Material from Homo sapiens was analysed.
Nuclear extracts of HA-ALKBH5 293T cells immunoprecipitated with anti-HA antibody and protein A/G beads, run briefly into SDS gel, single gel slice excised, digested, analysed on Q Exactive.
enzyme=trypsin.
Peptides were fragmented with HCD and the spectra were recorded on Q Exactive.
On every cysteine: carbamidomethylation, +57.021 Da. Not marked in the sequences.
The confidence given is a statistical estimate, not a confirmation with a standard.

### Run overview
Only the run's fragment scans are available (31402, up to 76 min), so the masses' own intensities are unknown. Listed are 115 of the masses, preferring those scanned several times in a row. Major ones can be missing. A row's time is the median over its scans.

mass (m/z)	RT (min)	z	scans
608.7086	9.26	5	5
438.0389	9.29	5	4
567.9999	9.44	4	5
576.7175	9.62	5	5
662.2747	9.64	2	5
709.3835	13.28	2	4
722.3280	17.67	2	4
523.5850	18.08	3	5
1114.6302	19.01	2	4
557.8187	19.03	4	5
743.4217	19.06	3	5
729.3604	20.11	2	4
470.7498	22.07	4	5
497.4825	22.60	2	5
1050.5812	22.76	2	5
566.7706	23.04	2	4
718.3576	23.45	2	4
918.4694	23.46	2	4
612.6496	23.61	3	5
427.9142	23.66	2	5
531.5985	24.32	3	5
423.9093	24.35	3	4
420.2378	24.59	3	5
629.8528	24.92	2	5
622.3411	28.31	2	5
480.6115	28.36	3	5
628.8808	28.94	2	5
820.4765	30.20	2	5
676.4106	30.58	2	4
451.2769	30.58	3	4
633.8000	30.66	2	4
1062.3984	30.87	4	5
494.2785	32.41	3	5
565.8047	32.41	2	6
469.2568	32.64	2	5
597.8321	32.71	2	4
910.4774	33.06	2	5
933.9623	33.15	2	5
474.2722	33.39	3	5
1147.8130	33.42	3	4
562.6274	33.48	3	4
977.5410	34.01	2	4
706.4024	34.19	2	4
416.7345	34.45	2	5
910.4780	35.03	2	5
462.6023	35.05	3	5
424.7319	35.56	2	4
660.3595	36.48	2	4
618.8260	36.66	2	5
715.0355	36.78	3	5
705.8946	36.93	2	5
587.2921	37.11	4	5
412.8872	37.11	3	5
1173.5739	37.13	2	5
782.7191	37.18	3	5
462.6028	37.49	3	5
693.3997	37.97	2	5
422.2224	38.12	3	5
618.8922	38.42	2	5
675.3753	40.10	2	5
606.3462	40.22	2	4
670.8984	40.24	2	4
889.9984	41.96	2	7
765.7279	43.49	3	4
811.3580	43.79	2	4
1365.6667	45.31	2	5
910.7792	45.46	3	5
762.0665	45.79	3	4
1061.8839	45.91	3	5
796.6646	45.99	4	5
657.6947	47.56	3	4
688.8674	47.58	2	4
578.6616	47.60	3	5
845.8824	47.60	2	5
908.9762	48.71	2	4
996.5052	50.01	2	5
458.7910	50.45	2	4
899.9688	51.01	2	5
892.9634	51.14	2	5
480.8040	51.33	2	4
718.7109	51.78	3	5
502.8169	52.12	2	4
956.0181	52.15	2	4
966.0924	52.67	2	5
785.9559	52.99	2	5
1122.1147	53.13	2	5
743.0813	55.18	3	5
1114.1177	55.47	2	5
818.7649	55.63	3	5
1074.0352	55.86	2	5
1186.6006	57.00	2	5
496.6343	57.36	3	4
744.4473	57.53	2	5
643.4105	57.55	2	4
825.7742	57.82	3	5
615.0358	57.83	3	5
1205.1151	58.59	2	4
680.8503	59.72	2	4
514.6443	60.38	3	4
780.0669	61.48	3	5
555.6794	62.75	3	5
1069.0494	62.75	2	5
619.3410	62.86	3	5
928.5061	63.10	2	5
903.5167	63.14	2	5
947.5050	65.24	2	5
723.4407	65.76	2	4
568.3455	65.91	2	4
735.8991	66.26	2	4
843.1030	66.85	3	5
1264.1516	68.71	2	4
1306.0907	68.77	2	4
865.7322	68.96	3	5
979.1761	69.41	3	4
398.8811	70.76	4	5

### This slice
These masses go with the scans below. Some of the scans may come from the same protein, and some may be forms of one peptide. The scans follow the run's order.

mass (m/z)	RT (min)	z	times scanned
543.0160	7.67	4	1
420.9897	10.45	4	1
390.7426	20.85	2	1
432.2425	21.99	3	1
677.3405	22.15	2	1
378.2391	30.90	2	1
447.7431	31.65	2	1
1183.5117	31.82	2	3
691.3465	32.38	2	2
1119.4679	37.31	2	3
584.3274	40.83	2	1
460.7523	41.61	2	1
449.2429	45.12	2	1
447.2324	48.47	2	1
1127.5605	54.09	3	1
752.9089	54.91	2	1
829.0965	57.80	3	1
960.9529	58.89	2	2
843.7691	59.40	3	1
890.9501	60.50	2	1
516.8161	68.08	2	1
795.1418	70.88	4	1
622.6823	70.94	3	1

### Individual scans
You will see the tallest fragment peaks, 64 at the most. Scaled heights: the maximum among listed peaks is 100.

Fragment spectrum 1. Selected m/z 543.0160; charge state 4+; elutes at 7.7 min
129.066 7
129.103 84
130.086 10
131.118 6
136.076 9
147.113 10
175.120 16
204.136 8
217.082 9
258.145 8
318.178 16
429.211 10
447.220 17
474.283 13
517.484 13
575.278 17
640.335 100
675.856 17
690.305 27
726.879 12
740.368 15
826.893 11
Peak labels:
- y1, 147.113
- y2, 204.136
- y4, 318.178
- y5, 447.220
- y7, 575.278
- y8, 690.305
- b10^2, 640.335
- b11^2, 675.856
- b12^2, 740.368
- y1-H2O, 129.103
- y1-NH3, 130.086
- y5-H2O, 429.211
- GA internal, 129.066
Ranking:
#1 RLQQQQRPEDAEDGAEGGGK (prob. 90%)

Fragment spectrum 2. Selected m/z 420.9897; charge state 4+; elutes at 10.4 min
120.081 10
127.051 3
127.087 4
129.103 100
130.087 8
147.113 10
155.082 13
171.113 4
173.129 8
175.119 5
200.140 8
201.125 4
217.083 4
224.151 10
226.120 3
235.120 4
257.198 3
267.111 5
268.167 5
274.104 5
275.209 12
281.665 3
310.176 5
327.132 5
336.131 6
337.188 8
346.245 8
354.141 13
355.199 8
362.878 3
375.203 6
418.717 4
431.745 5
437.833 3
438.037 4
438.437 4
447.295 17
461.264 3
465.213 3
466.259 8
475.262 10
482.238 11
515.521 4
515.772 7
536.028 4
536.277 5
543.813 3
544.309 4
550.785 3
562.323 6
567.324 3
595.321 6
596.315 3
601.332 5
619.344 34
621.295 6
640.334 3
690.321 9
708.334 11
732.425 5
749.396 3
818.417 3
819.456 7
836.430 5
Peak labels:
- y1, 147.113
- y2, 275.209
- y3, 346.245
- y4, 447.295
- y4^2, 224.151
- y5, 562.323
- y5^2, 281.665
- y6, 619.344
- y6^2, 310.176
- y7, 732.425
- y8, 819.456
- y11^2, 543.813
- y11^3, 362.878
- b5, 595.321
- b7, 749.396
- b7^2, 375.203
- b8^2, 431.745
- b9^2, 475.262
- y1-H2O, 129.103
- y1-NH3, 130.087
- y2-H2O, 257.198
- y5-H2O, 544.309
- y6-H2O, 601.332
- b9-H2O^2, 466.259
- a5, 567.324
- PGL internal, 268.167
- GDT internal, 274.104
- SEH-H2O internal, 336.131
- SEH internal, 354.141
- PGLS internal, 355.199
- KSEH internal, 482.238
Ranking:
#1 IKSEHPGLSIGDTAKK (prob. 99%)

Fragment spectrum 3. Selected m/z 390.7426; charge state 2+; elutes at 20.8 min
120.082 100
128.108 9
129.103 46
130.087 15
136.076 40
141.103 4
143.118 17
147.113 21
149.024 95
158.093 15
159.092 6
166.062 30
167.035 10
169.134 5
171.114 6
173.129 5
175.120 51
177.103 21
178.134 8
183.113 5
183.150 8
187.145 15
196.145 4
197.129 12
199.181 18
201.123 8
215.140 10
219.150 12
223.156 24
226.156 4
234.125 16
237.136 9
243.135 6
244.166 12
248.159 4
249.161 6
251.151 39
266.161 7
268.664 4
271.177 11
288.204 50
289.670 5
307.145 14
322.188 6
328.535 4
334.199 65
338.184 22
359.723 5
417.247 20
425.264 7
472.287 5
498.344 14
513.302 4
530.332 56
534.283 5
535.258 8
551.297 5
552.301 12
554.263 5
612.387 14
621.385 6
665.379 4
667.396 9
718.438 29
Peak labels:
- y1, 147.113
- y2, 244.166
- y5, 530.332
- y6, 667.396
- y6^2, 334.199
- b2, 251.151
- b3, 322.188
- y1-H2O, 129.103
- y1-NH3, 130.087
- y2-H2O, 226.156
- y5-NH3, 513.302
- a2, 223.156
Ranking:
#1 LHASKPK (prob. 90%)

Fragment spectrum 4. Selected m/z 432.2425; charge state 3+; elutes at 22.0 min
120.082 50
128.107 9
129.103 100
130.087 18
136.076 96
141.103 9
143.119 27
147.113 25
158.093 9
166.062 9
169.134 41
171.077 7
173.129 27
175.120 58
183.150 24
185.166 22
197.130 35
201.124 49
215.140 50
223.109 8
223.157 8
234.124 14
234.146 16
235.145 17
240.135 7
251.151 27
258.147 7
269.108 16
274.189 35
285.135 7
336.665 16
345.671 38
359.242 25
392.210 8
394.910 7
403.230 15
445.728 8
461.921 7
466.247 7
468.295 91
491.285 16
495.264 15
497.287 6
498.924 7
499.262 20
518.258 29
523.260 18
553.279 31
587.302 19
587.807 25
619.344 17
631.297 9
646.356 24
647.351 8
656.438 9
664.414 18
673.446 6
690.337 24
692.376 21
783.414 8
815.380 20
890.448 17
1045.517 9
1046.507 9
Peak labels:
- y1, 147.113
- b2, 201.124
- b3, 258.147
- b8, 783.414
- y1-H2O, 129.103
- y1-NH3, 130.087
- y4-NH3, 495.264
- b3-H2O, 240.135
- a2, 173.129
- imm F, 120.082
Ranking:
#1 LSGPLISDFFAK (prob. 90%)

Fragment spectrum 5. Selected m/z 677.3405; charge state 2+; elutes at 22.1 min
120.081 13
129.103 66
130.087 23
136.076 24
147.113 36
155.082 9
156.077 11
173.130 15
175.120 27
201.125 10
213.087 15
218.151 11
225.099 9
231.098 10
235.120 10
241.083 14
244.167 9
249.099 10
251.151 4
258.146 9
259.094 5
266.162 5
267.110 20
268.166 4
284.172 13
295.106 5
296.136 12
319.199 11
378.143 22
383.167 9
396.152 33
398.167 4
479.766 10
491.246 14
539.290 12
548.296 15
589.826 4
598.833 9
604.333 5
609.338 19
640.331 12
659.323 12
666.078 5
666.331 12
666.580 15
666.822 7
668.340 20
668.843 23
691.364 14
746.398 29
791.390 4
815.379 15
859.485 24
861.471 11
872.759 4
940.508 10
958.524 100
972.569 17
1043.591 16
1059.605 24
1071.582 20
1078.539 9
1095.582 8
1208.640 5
Peak labels:
- y1, 147.113
- y2, 218.151
- y3, 319.199
- y5, 491.246
- y6, 604.333
- y7, 691.364
- y9, 861.471
- y10, 958.524
- y10^2, 479.766
- y11, 1095.582
- y11^2, 548.296
- b2, 259.094
- b3, 396.152
- y1-H2O, 129.103
- y1-NH3, 130.087
- y2-NH3, 201.125
- y10-H2O, 940.508
- y11-H2O^2, 539.290
- b2-H2O, 241.083
- b3-H2O, 378.143
- a2, 231.098
- PG internal, 155.082
- HP internal, 235.120
- EH-H2O internal, 249.099
- GLS internal, 258.146
- EH internal, 267.110
- PGL internal, 268.166
Ranking:
#1 [+42.0106]-SEHPGLSIGDTAK (prob. 90%)

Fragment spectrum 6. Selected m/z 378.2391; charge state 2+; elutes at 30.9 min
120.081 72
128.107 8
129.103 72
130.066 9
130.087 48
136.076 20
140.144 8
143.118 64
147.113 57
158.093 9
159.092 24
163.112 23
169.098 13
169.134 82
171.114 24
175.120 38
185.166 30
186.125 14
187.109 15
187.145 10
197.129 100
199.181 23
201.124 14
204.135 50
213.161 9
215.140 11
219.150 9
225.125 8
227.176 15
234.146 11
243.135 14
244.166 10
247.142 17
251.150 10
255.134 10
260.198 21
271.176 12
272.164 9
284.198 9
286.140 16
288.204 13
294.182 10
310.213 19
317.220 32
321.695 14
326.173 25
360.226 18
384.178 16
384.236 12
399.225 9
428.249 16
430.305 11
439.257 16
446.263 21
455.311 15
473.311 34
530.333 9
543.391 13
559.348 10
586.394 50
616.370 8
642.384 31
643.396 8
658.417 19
Peak labels:
- y1, 147.113
- y4, 446.263
- y5, 559.348
- b2, 197.129
- b3, 310.213
- y1-H2O, 129.103
- y1-NH3, 130.087
- y4-H2O, 428.249
- a2, 169.134
- LVA internal, 284.198
Ranking:
#1 VPLVAEK (prob. 30%)
#2 VPADLLK (prob. 25%)
Another sequence also explains some of the peaks.

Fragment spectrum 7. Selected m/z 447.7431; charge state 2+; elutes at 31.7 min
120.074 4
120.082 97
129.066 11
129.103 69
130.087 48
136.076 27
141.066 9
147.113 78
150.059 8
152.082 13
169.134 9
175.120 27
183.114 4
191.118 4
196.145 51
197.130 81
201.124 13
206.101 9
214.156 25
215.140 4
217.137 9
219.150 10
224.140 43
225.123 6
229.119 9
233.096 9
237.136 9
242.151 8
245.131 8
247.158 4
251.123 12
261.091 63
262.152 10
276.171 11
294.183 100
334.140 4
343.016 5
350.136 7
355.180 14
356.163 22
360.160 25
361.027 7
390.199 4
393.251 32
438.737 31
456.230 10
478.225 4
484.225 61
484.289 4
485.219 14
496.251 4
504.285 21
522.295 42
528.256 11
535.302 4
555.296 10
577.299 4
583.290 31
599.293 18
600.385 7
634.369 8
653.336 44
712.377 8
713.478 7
Peak labels:
- y1, 147.113
- y2, 294.183
- y3, 393.251
- y4, 522.295
- y5, 653.336
- b2, 242.151
- y1-H2O, 129.103
- y1-NH3, 130.087
- y2-H2O, 276.171
- y4-H2O, 504.285
- b2-H2O, 224.140
- b2-NH3, 225.123
- b3-H2O, 355.180
- b3-NH3, 356.163
- b4-H2O, 484.225
- b5-H2O, 583.290
- a2, 214.156
- p-H2O^2, 438.737
- EV-CO internal, 201.124
- LM-CO internal, 217.137
- EV internal, 229.119
- ME-CO internal, 233.096
- LM internal, 245.131
- ME internal, 261.091
- MEV internal, 360.160
- imm F, 120.082
Ranking:
#1 QLMEVFK (prob. 99%)

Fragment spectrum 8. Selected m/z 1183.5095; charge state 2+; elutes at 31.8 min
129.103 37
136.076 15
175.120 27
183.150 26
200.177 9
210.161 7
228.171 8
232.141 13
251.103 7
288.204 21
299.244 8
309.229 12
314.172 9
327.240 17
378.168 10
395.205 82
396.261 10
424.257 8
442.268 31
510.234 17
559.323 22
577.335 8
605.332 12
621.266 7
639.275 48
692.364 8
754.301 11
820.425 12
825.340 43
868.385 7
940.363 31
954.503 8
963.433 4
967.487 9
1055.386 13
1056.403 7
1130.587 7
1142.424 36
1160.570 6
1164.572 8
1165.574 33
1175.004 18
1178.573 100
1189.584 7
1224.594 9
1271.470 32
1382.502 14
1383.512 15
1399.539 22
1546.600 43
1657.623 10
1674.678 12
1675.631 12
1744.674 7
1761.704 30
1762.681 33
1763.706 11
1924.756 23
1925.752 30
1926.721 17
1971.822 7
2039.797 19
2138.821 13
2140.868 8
Peak labels:
- y1, 175.120
- y2, 232.141
- y3, 395.205
- y4, 510.234
- y5, 639.275
- y6, 754.301
- y7, 825.340
- y8, 940.363
- y9, 1055.386
- y10, 1142.424
- y11, 1271.470
- y12, 1399.539
- y13, 1546.600
- y14, 1674.678
- y15, 1761.704
- y16, 1924.756
- y17, 2039.797
- b2, 228.171
- b3, 327.240
- b4, 442.268
- b5, 605.332
- b6, 692.364
- b7, 820.425
- b8, 967.487
- b10, 1224.594
- b17, 1971.822
- y5-H2O, 621.266
- y12-NH3, 1382.502
- y14-NH3, 1657.623
- y15-NH3, 1744.674
- b2-H2O, 210.161
- b3-H2O, 309.229
- b4-H2O, 424.257
- a2, 200.177
- a3, 299.244
- a5, 577.335
- p-NH3^2, 1175.004
- YS internal, 251.103
- VVD internal, 314.172
- VDY internal, 378.168
- imm Y, 136.076
- y12-NH3 M+1, 1383.512
- y16 M+1, 1925.752
Ranking:
#1 KVVDYSQFQESDDADEDYGR (prob. 99%)

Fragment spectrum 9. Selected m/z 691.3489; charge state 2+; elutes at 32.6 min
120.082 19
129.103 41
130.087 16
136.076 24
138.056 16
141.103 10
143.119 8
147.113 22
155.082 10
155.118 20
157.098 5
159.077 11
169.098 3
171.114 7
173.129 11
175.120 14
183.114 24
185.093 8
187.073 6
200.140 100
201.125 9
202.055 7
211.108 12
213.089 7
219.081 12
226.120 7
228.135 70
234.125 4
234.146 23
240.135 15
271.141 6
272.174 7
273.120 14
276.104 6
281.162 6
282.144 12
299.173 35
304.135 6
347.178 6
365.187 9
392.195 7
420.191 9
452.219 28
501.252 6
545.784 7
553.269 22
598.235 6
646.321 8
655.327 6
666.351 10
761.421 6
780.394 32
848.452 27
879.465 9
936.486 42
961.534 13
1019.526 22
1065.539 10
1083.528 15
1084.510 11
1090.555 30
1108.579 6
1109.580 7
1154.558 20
Peak labels:
- y1, 147.113
- y2, 234.146
- y3, 365.187
- y4, 452.219
- y5, 553.269
- y6, 666.351
- y7, 780.394
- y8, 879.465
- y9, 936.486
- y10, 1083.528
- y11, 1154.558
- b2, 228.135
- b3, 299.173
- y1-H2O, 129.103
- y1-NH3, 130.087
- y3-H2O, 347.178
- y10-CH4SO, 1019.526
- y11-CH4SO, 1090.555
- b2-NH3, 211.108
- b3-H2O, 281.162
- b3-NH3, 282.144
- a2, 200.140
- GV internal, 157.098
- AM[+15.9949] internal, 219.081
- GVN internal, 271.141
- AM[+15.9949]G internal, 276.104
- M[+15.9949]GV internal, 304.135
Ranking:
#1 NLAM[+15.9949]GVNLTSMSK (prob. 99%)

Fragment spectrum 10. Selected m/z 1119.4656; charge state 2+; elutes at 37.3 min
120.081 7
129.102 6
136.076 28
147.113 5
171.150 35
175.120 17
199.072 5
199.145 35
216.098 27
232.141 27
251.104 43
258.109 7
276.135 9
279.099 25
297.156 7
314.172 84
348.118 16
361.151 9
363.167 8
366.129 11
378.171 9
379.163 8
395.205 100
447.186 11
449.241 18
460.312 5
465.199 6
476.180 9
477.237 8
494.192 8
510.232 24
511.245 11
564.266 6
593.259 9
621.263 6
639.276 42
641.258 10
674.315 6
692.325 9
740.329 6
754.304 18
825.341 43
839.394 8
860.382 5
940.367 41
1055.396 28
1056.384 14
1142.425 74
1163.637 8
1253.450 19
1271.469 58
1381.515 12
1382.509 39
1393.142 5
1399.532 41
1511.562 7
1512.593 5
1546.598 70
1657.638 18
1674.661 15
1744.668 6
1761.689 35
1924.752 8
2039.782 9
Relative to scan 8, this peptide measures about 128.09 Da lighter. The peaks in common include scan 8's y10, y11, y12, y13, y14, y15, y16 and y17. Shifted by that mass: scan 8's b3 to 199.145 (b2 here), b4 to 314.172 (b3 here), b5 to 477.237 (b4 here), b6 to 564.266 (b5 here), b7 to 692.325 (b6 here).
Peak labels:
- y1, 175.120
- y2, 232.141
- y3, 395.205
- y4, 510.232
- y5, 639.276
- y6, 754.304
- y7, 825.341
- y8, 940.367
- y9, 1055.396
- y10, 1142.425
- y11, 1271.469
- y12, 1399.532
- y13, 1546.598
- y14, 1674.661
- y15, 1761.689
- y16, 1924.752
- y17, 2039.782
- b2, 199.145
- b3, 314.172
- b4, 477.237
- b5, 564.266
- b6, 692.325
- b7, 839.394
- y5-H2O, 621.263
- y11-H2O, 1253.450
- y12-H2O, 1381.515
- y12-NH3, 1382.509
- y14-NH3, 1657.638
- y15-NH3, 1744.668
- b6-H2O, 674.315
- a2, 171.150
- a4, 449.241
- SQ internal, 216.098
- YS internal, 251.104
- QE internal, 258.109
- QF internal, 276.135
- DY internal, 279.099
- DYS-H2O internal, 348.118
- YSQ-H2O internal, 361.151
- SQF internal, 363.167
- DYS internal, 366.129
- YSQ internal, 379.163
- VDYS internal, 465.199
- DYSQ internal, 494.192
- imm F, 120.081
- imm Y, 136.076
Ranking:
#1 VVDYSQFQESDDADEDYGR (prob. 99%)

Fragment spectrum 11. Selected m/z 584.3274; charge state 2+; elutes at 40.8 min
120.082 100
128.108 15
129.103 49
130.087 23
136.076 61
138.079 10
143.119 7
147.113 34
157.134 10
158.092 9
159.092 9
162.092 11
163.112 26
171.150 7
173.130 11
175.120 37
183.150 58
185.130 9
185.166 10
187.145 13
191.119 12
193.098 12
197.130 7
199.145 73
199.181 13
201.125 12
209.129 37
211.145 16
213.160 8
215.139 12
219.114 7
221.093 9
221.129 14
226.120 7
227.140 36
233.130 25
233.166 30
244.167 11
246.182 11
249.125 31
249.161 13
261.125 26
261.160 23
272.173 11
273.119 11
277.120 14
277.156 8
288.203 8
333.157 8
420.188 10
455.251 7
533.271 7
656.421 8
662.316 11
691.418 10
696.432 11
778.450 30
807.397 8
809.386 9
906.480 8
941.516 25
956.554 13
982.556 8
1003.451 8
Peak labels:
- y1, 147.113
- y2, 246.182
- y6, 691.418
- y7, 778.450
- y8, 941.516
- b2, 227.140
- b6, 662.316
- b7, 809.386
- y1-H2O, 129.103
- y1-NH3, 130.087
- b2-H2O, 209.129
- a2, 199.145
- SGQ internal, 273.119
- GQF internal, 333.157
- SGQF internal, 420.188
- imm F, 120.082
- imm Y, 136.076
Ranking:
#1 [+26.0157]-ISYSGQFLVK (prob. 85%)

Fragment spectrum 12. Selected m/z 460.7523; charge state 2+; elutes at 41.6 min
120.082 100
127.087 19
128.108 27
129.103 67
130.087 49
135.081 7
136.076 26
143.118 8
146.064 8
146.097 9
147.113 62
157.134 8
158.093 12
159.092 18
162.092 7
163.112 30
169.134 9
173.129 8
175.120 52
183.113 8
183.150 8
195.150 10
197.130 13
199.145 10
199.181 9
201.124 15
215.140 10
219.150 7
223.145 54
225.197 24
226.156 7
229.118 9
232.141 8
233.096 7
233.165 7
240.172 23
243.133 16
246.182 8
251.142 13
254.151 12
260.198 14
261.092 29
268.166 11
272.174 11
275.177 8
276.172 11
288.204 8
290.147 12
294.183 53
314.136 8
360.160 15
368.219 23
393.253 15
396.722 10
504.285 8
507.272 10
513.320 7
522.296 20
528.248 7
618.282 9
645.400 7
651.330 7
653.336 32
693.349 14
Compared with scan 7, this peptide measures about 26.02 Da heavier. The peaks in common include that scan's y1, y2, y3, y4 and y5. Moved by the same mass: that scan's b2 to 268.166.
Peak labels:
- y1, 147.113
- y2, 294.183
- y3, 393.253
- y4, 522.296
- y5, 653.336
- b2, 268.166
- b4, 528.248
- y1-H2O, 129.103
- y1-NH3, 130.087
- y2-H2O, 276.172
- y4-H2O, 504.285
- b2-NH3, 251.142
- a1, 127.087
- a2, 240.172
- MEV internal, 360.160
- imm F, 120.082
Ranking:
#1 [+26.0157]-QLMEVFK (prob. 85%)

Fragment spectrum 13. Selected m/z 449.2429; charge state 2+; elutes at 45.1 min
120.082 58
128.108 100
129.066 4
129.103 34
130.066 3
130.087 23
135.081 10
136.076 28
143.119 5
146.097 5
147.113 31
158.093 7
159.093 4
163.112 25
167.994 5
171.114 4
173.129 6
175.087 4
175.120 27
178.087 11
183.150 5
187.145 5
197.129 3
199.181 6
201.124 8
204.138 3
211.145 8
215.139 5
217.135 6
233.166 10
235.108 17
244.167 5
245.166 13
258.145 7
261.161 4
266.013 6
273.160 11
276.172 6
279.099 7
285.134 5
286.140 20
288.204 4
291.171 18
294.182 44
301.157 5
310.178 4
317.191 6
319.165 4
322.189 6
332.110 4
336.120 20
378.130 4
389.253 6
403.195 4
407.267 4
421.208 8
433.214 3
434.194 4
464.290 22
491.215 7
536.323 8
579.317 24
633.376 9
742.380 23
Peak labels:
- y1, 147.113
- y2, 294.182
- y3, 407.267
- y4, 464.290
- y5, 579.317
- y6, 742.380
- b2, 319.165
- b3, 434.194
- b4, 491.215
- y1-H2O, 129.103
- y1-NH3, 130.087
- y2-H2O, 276.172
- b2-H2O, 301.157
- a1, 128.108
- a2, 291.171
- GL-CO internal, 143.119
- GL internal, 171.114
- LF-CO internal, 233.166
- LF internal, 261.161
- YD internal, 279.099
- DGL internal, 286.140
- YDG internal, 336.120
- imm F, 120.082
- imm Y, 136.076
Ranking:
#1 [+42.0106]-LYDGLFK (prob. 90%)

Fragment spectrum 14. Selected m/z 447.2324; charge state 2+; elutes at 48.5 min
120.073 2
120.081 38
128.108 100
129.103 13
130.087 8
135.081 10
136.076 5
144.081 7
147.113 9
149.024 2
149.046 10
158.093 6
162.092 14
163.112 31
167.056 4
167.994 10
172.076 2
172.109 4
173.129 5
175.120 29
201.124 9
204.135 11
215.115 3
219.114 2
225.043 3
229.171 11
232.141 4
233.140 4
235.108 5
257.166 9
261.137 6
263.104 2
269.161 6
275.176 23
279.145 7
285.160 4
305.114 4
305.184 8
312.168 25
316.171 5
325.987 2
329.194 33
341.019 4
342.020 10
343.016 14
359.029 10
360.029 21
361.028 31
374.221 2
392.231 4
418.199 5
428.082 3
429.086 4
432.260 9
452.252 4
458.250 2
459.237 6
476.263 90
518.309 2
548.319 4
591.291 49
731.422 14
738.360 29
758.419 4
Peak labels:
- y1, 175.120
- y2, 232.141
- y3, 329.194
- y4, 476.263
- y5, 591.291
- y6, 738.360
- b3, 418.199
- y1-NH3, 158.093
- y2-NH3, 215.115
- y3-NH3, 312.168
- y4-H2O, 458.250
- y4-NH3, 459.237
- b2-H2O, 285.160
- a1, 128.108
- a2, 275.176
- FD-CO internal, 235.108
- FD internal, 263.104
- imm F, 120.081
Ranking:
#1 [+42.0106]-LFDFPGR (prob. 90%)

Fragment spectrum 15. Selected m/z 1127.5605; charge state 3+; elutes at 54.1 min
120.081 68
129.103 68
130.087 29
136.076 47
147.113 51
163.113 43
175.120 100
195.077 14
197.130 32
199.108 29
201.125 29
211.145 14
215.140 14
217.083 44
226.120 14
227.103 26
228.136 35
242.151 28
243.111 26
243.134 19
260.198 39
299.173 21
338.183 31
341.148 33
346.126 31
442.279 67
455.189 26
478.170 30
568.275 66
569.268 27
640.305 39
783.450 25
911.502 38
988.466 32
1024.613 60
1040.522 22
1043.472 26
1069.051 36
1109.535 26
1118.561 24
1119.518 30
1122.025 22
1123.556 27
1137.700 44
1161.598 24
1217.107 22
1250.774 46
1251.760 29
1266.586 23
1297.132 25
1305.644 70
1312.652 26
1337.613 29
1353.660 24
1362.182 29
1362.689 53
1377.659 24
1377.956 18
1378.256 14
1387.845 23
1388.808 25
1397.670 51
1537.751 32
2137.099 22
Peak labels:
- y1, 175.120
- y4, 442.279
- y7, 783.450
- y8, 911.502
- y9, 1024.613
- y10, 1137.700
- y11, 1250.774
- y12, 1387.845
- y20^2, 1161.598
- y22^2, 1305.644
- y23^2, 1362.182
- y24^2, 1397.670
- y21-NH3^2, 1217.107
- y22-NH3^2, 1297.132
- y23-NH3^2, 1353.660
- y27-H2O^2, 1537.751
- b4-H2O, 341.148
- b5-H2O, 455.189
- b6-H2O, 568.275
- b6-NH3, 569.268
- b7-NH3, 640.305
- GAN internal, 243.111
- ANL internal, 299.173
- imm F, 120.081
- y23^2 M+1, 1362.689
Ranking:
#1 ETGANLAICQWGFDDEANHLLLQNNLPAVR selected as M+1 (prob. 90%)

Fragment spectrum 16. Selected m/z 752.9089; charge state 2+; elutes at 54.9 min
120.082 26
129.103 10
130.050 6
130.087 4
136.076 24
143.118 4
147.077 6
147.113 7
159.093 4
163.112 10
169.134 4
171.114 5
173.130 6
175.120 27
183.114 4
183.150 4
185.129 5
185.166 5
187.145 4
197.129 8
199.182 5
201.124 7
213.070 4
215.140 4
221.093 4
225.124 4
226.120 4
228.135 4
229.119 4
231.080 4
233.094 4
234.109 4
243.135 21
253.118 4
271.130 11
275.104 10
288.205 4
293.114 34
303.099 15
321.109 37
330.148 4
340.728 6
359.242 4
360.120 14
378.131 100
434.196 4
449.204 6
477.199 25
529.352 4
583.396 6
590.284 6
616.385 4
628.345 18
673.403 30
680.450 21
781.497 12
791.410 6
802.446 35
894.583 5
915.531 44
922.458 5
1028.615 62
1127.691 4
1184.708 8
Peak labels:
- y1, 175.120
- y2, 288.205
- y3, 359.242
- y5, 529.352
- y6, 616.385
- y7, 673.403
- y8, 802.446
- y9, 915.531
- y10, 1028.615
- y11, 1127.691
- y12, 1184.708
- b2, 321.109
- b3, 378.131
- b4, 477.199
- b5, 590.284
- b2-H2O, 303.099
- b3-H2O, 360.120
- a1, 130.050
- a2, 293.114
- a4, 449.204
- GL-CO internal, 143.118
- GL internal, 171.114
- LA internal, 185.129
- LE-CO internal, 215.140
- YG internal, 221.093
- LE-H2O internal, 225.124
- LE internal, 243.135
- imm Y, 136.076
Ranking:
#1 [+42.0106]-DYGVLLEGSGLALR (prob. 80%)

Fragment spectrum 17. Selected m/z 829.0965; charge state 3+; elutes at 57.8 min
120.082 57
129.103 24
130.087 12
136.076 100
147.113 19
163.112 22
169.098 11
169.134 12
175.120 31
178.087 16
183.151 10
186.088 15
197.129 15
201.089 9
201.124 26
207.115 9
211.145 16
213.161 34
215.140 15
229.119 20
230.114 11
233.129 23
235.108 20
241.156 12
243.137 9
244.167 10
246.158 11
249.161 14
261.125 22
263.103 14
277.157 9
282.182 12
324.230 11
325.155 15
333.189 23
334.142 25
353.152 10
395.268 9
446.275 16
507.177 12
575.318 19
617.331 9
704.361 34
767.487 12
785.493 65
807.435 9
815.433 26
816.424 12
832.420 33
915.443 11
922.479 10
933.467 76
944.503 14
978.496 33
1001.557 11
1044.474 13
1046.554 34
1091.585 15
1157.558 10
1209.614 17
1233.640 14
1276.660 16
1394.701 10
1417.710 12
Peak labels:
- y1, 175.120
- y2, 246.158
- y3, 333.189
- y4, 446.275
- y5, 575.318
- y6, 704.361
- y7, 832.420
- y8, 933.467
- y9, 1046.554
- y10, 1209.614
- y12, 1394.701
- b2, 169.098
- b3, 282.182
- b4, 395.268
- b7, 815.433
- b8, 978.496
- b9, 1091.585
- b11, 1276.660
- PL-CO internal, 183.151
- GQ internal, 186.088
- LT-H2O internal, 197.129
- LS internal, 201.124
- PL internal, 211.145
- LT internal, 215.140
- TQ internal, 230.114
- EL internal, 243.137
- LY-CO internal, 249.161
- LY internal, 277.157
- PLL internal, 324.230
- imm Y, 136.076
Ranking:
#1 APLLYEQYIGQYLTQEELSAR (prob. 99%)

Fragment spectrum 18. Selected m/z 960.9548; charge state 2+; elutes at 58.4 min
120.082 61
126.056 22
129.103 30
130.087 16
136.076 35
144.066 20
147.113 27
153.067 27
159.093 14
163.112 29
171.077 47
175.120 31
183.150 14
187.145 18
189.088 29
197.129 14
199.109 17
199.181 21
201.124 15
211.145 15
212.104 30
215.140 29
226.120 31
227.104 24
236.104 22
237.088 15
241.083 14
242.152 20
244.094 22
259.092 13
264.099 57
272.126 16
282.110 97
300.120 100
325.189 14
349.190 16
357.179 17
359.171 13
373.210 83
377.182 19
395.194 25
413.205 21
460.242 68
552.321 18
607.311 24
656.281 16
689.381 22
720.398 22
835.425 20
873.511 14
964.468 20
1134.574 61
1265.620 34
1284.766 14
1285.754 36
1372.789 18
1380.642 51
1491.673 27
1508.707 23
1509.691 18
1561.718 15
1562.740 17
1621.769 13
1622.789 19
Peak labels:
- y1, 147.113
- y3, 373.210
- y4, 460.242
- y5, 607.311
- y6, 720.398
- y7, 835.425
- y8, 964.468
- y10, 1134.574
- y11, 1265.620
- y12, 1380.642
- y13, 1508.707
- b2, 300.120
- b3, 413.205
- y1-H2O, 129.103
- y1-NH3, 130.087
- y13-NH3, 1491.673
- b2-H2O, 282.110
- b3-H2O, 395.194
- a1, 144.066
- a2, 272.126
- PE-CO internal, 199.109
- PE internal, 227.104
- QL internal, 242.152
- QD internal, 244.094
- LQD internal, 357.179
- imm F, 120.082
Ranking:
#1 [+42.0106]-EQLQDMGLEDLFSPEK (prob. 70%)

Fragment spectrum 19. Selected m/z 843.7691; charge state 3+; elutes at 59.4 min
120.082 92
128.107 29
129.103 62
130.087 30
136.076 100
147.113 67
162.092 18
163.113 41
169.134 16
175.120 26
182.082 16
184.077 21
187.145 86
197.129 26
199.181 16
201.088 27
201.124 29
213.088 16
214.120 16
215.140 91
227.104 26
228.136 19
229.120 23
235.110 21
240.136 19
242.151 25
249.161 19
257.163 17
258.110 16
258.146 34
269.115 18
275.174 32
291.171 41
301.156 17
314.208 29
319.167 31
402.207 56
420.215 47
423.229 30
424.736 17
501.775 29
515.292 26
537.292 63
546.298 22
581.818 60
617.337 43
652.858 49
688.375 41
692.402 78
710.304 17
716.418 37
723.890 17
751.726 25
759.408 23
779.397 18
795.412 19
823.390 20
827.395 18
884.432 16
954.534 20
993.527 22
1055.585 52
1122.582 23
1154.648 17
Peak labels:
- y1, 182.082
- y2, 269.115
- b9^2, 424.736
- b12^2, 546.298
- b13^2, 581.818
- b14^2, 617.337
- b15^2, 652.858
- b16^2, 688.375
- b17^2, 723.890
- b18^2, 759.408
- b11-H2O^2, 501.775
- b12-H2O^2, 537.292
- AAA internal, 214.120
- AAV internal, 242.151
- imm Y, 136.076
Ranking:
#1 HLLPTSGAAATAAAAAAAAAAVTAASTSY (prob. 90%)

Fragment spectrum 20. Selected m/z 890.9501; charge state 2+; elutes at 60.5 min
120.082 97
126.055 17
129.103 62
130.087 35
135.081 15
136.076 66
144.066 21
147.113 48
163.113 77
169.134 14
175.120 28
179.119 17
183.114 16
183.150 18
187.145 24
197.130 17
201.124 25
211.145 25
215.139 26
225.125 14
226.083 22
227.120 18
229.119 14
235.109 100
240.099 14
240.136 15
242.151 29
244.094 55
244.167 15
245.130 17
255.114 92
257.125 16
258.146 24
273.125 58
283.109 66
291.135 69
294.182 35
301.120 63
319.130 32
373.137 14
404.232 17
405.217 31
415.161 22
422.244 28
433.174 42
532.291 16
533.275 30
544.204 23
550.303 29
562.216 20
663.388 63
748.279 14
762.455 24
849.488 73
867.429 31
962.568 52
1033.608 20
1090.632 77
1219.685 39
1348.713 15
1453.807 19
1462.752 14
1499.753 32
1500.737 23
Peak labels:
- y1, 147.113
- y2, 294.182
- y3, 422.244
- y4, 550.303
- y5, 663.388
- y6, 762.455
- y7, 849.488
- y8, 962.568
- y9, 1033.608
- y10, 1090.632
- y11, 1219.685
- y12, 1348.713
- y13, 1462.752
- b2, 319.130
- b3, 433.174
- b4, 562.216
- b6, 748.279
- y1-H2O, 129.103
- y1-NH3, 130.087
- y3-H2O, 404.232
- y3-NH3, 405.217
- y4-H2O, 532.291
- y4-NH3, 533.275
- b2-H2O, 301.120
- b3-H2O, 415.161
- b4-H2O, 544.204
- a1, 144.066
- a2, 291.135
- LS-H2O internal, 183.114
- LS internal, 201.124
- NE-H2O internal, 226.083
- LQ internal, 242.151
- NE internal, 244.094
- QQ internal, 257.125
- NEE internal, 373.137
- imm F, 120.082
Ranking:
#1 [+42.0106]-EFNEEGALSVLQQFK (prob. 70%)

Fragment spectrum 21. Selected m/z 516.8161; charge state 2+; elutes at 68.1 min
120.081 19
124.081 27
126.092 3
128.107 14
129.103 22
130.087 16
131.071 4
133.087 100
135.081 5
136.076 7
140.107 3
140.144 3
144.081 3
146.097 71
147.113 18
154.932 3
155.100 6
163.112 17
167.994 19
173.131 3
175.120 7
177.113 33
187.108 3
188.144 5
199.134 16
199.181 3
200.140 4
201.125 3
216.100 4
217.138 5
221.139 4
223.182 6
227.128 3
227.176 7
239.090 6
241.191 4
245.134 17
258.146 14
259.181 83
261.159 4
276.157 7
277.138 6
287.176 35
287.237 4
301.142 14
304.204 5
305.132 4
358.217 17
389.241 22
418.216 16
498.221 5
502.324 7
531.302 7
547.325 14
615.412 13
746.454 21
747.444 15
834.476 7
Peak labels:
- y1, 147.113
- y2, 276.157
- y3, 389.241
- y4, 502.324
- y5, 615.412
- y6, 746.454
- b1, 140.107
- b2, 287.176
- b3, 418.216
- b4, 531.302
- y1-H2O, 129.103
- y1-NH3, 130.087
- y2-H2O, 258.146
- a2, 259.181
- MLL internal, 358.217
- imm F, 120.081
Ranking:
#1 [+26.0157]-LFMLLLEK (prob. 90%)

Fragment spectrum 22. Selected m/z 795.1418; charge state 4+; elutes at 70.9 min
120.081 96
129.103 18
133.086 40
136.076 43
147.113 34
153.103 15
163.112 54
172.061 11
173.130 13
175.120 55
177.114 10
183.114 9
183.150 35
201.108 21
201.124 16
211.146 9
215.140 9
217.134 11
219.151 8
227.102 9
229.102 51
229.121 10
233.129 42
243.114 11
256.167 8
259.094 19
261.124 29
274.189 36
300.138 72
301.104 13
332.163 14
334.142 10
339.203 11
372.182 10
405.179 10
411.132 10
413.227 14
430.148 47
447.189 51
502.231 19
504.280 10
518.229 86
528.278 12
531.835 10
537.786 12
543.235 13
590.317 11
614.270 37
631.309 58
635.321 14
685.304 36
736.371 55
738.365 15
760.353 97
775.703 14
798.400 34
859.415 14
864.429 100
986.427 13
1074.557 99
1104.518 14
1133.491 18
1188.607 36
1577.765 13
Peak labels:
- y1, 175.120
- y2, 274.189
- y4, 504.280
- y5, 635.321
- y6, 736.371
- y7, 864.429
- y9, 1074.557
- y9^2, 537.786
- y10, 1188.607
- y14, 1577.765
- b2, 261.124
- b3, 332.163
- b4, 447.189
- b5, 518.229
- b6, 631.309
- b7, 760.353
- b8, 859.415
- b2-H2O, 243.114
- a2, 233.129
- LS-CO internal, 173.130
- LS-H2O internal, 183.114
- IP-CO internal, 183.150
- PM-CO internal, 201.108
- LS internal, 201.124
- IP internal, 211.146
- PM internal, 229.102
- EV internal, 229.121
- PMA internal, 300.138
- FAD internal, 334.142
- PIQ internal, 339.203
- FADA internal, 405.179
- imm F, 120.081
Ranking:
#1 [+42.0106]-AFADALEVIPMALSENSGMNPIQTMTEVR (prob. 90%)

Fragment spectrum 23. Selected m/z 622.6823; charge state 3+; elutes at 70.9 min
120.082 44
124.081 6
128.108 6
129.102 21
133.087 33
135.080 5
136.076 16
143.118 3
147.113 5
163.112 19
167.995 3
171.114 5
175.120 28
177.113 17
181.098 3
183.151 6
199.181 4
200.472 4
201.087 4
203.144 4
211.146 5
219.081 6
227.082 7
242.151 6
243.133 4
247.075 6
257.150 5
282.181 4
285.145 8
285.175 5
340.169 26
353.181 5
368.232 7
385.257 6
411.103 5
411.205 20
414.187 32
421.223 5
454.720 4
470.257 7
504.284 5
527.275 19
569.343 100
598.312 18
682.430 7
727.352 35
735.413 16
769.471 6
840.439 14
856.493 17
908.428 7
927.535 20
Peak labels:
- y1, 175.120
- y3, 385.257
- y5, 569.343
- y5^2, 285.175
- y6, 682.430
- y7, 769.471
- y8, 856.493
- y9, 927.535
- b2, 285.145
- b3, 414.187
- b4, 527.275
- b5, 598.312
- b6, 727.352
- b7, 840.439
- y3-NH3, 368.232
- a1, 128.108
- a2, 257.150
- VA-CO internal, 143.118
- VA internal, 171.114
- LP-CO internal, 183.151
- AE internal, 201.087
- LP internal, 211.146
- EI internal, 243.133
Ranking:
#1 [+42.0106]-LEEIAELVASSLPSPLR (prob. 90%)

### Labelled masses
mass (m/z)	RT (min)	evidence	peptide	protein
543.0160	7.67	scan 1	RLQQQQRPEDAEDGAEGGGK	NSUN2
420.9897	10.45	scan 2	IKSEHPGLSIGDTAKK	HMGB2
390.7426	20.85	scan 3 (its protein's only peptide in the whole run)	LHASKPK	UBR4 (rests on one peptide)
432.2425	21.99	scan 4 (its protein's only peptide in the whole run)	LSGPLISDFFAK	CDKN1C (rests on one peptide)
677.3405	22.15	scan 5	[+42.0106]-SEHPGLSIGDTAK	HMGB2
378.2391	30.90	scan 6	VPLVAEK (only a guess)	-
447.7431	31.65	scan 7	QLMEVFK	SERPINC1 of Bos taurus, a contaminant
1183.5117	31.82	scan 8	KVVDYSQFQESDDADEDYGR	NUCKS1
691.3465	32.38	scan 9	NLAM[+15.9949]GVNLTSMSK	PCNA
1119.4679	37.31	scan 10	VVDYSQFQESDDADEDYGR	NUCKS1
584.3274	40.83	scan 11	[+26.0157]-ISYSGQFLVK	IGF2BP1
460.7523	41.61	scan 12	[+26.0157]-QLMEVFK	SERPINC1 of Bos taurus, a contaminant
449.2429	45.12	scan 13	[+42.0106]-LYDGLFK	DDB1
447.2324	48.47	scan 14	[+42.0106]-LFDFPGR	RCC2
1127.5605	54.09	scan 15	ETGANLAICQWGFDDEANHLLLQNNLPAVR selected as M+1	CCT5
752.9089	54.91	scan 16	[+42.0106]-DYGVLLEGSGLALR (uncertain)	PRDX3, if the peptide is right
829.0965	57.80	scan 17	APLLYEQYIGQYLTQEELSAR	CCDC97
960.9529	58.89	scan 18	[+42.0106]-EQLQDMGLEDLFSPEK (uncertain)	SERPINC1 of Bos taurus, a contaminant, if the peptide is right
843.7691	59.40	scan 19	HLLPTSGAAATAAAAAAAAAAVTAASTSY	RBM4
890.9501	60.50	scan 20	[+42.0106]-EFNEEGALSVLQQFK (uncertain)	HNRNPR, if the peptide is right
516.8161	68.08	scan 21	[+26.0157]-LFMLLLEK	DDB1
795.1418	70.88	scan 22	[+42.0106]-AFADALEVIPMALSENSGMNPIQTMTEVR	CCT5
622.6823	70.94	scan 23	[+42.0106]-LEEIAELVASSLPSPLR	PPP4R3A

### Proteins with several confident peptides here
- Scans 2 and 5: 2 peptides of High mobility group protein B2 (HMGB2, P26583). These scans cover residues 113-128 of its 209 residues.
- Scans 8 and 10: 2 peptides of Nuclear ubiquitous casein and cyclin-dependent kinase substrate 1 (NUCKS1, Q9H1E3). These scans cover residues 9-28 of its 243 residues.
- Scans 13 and 21: 2 peptides of DNA damage-binding protein 1 (DDB1, Q16531). These scans cover residues 135-141 and 280-287 of its 1140 residues.
- Scans 15 and 22: 2 peptides of T-complex protein 1 subunit epsilon (CCT5, P48643). These scans cover residues 294-323 and 450-478 of its 541 residues.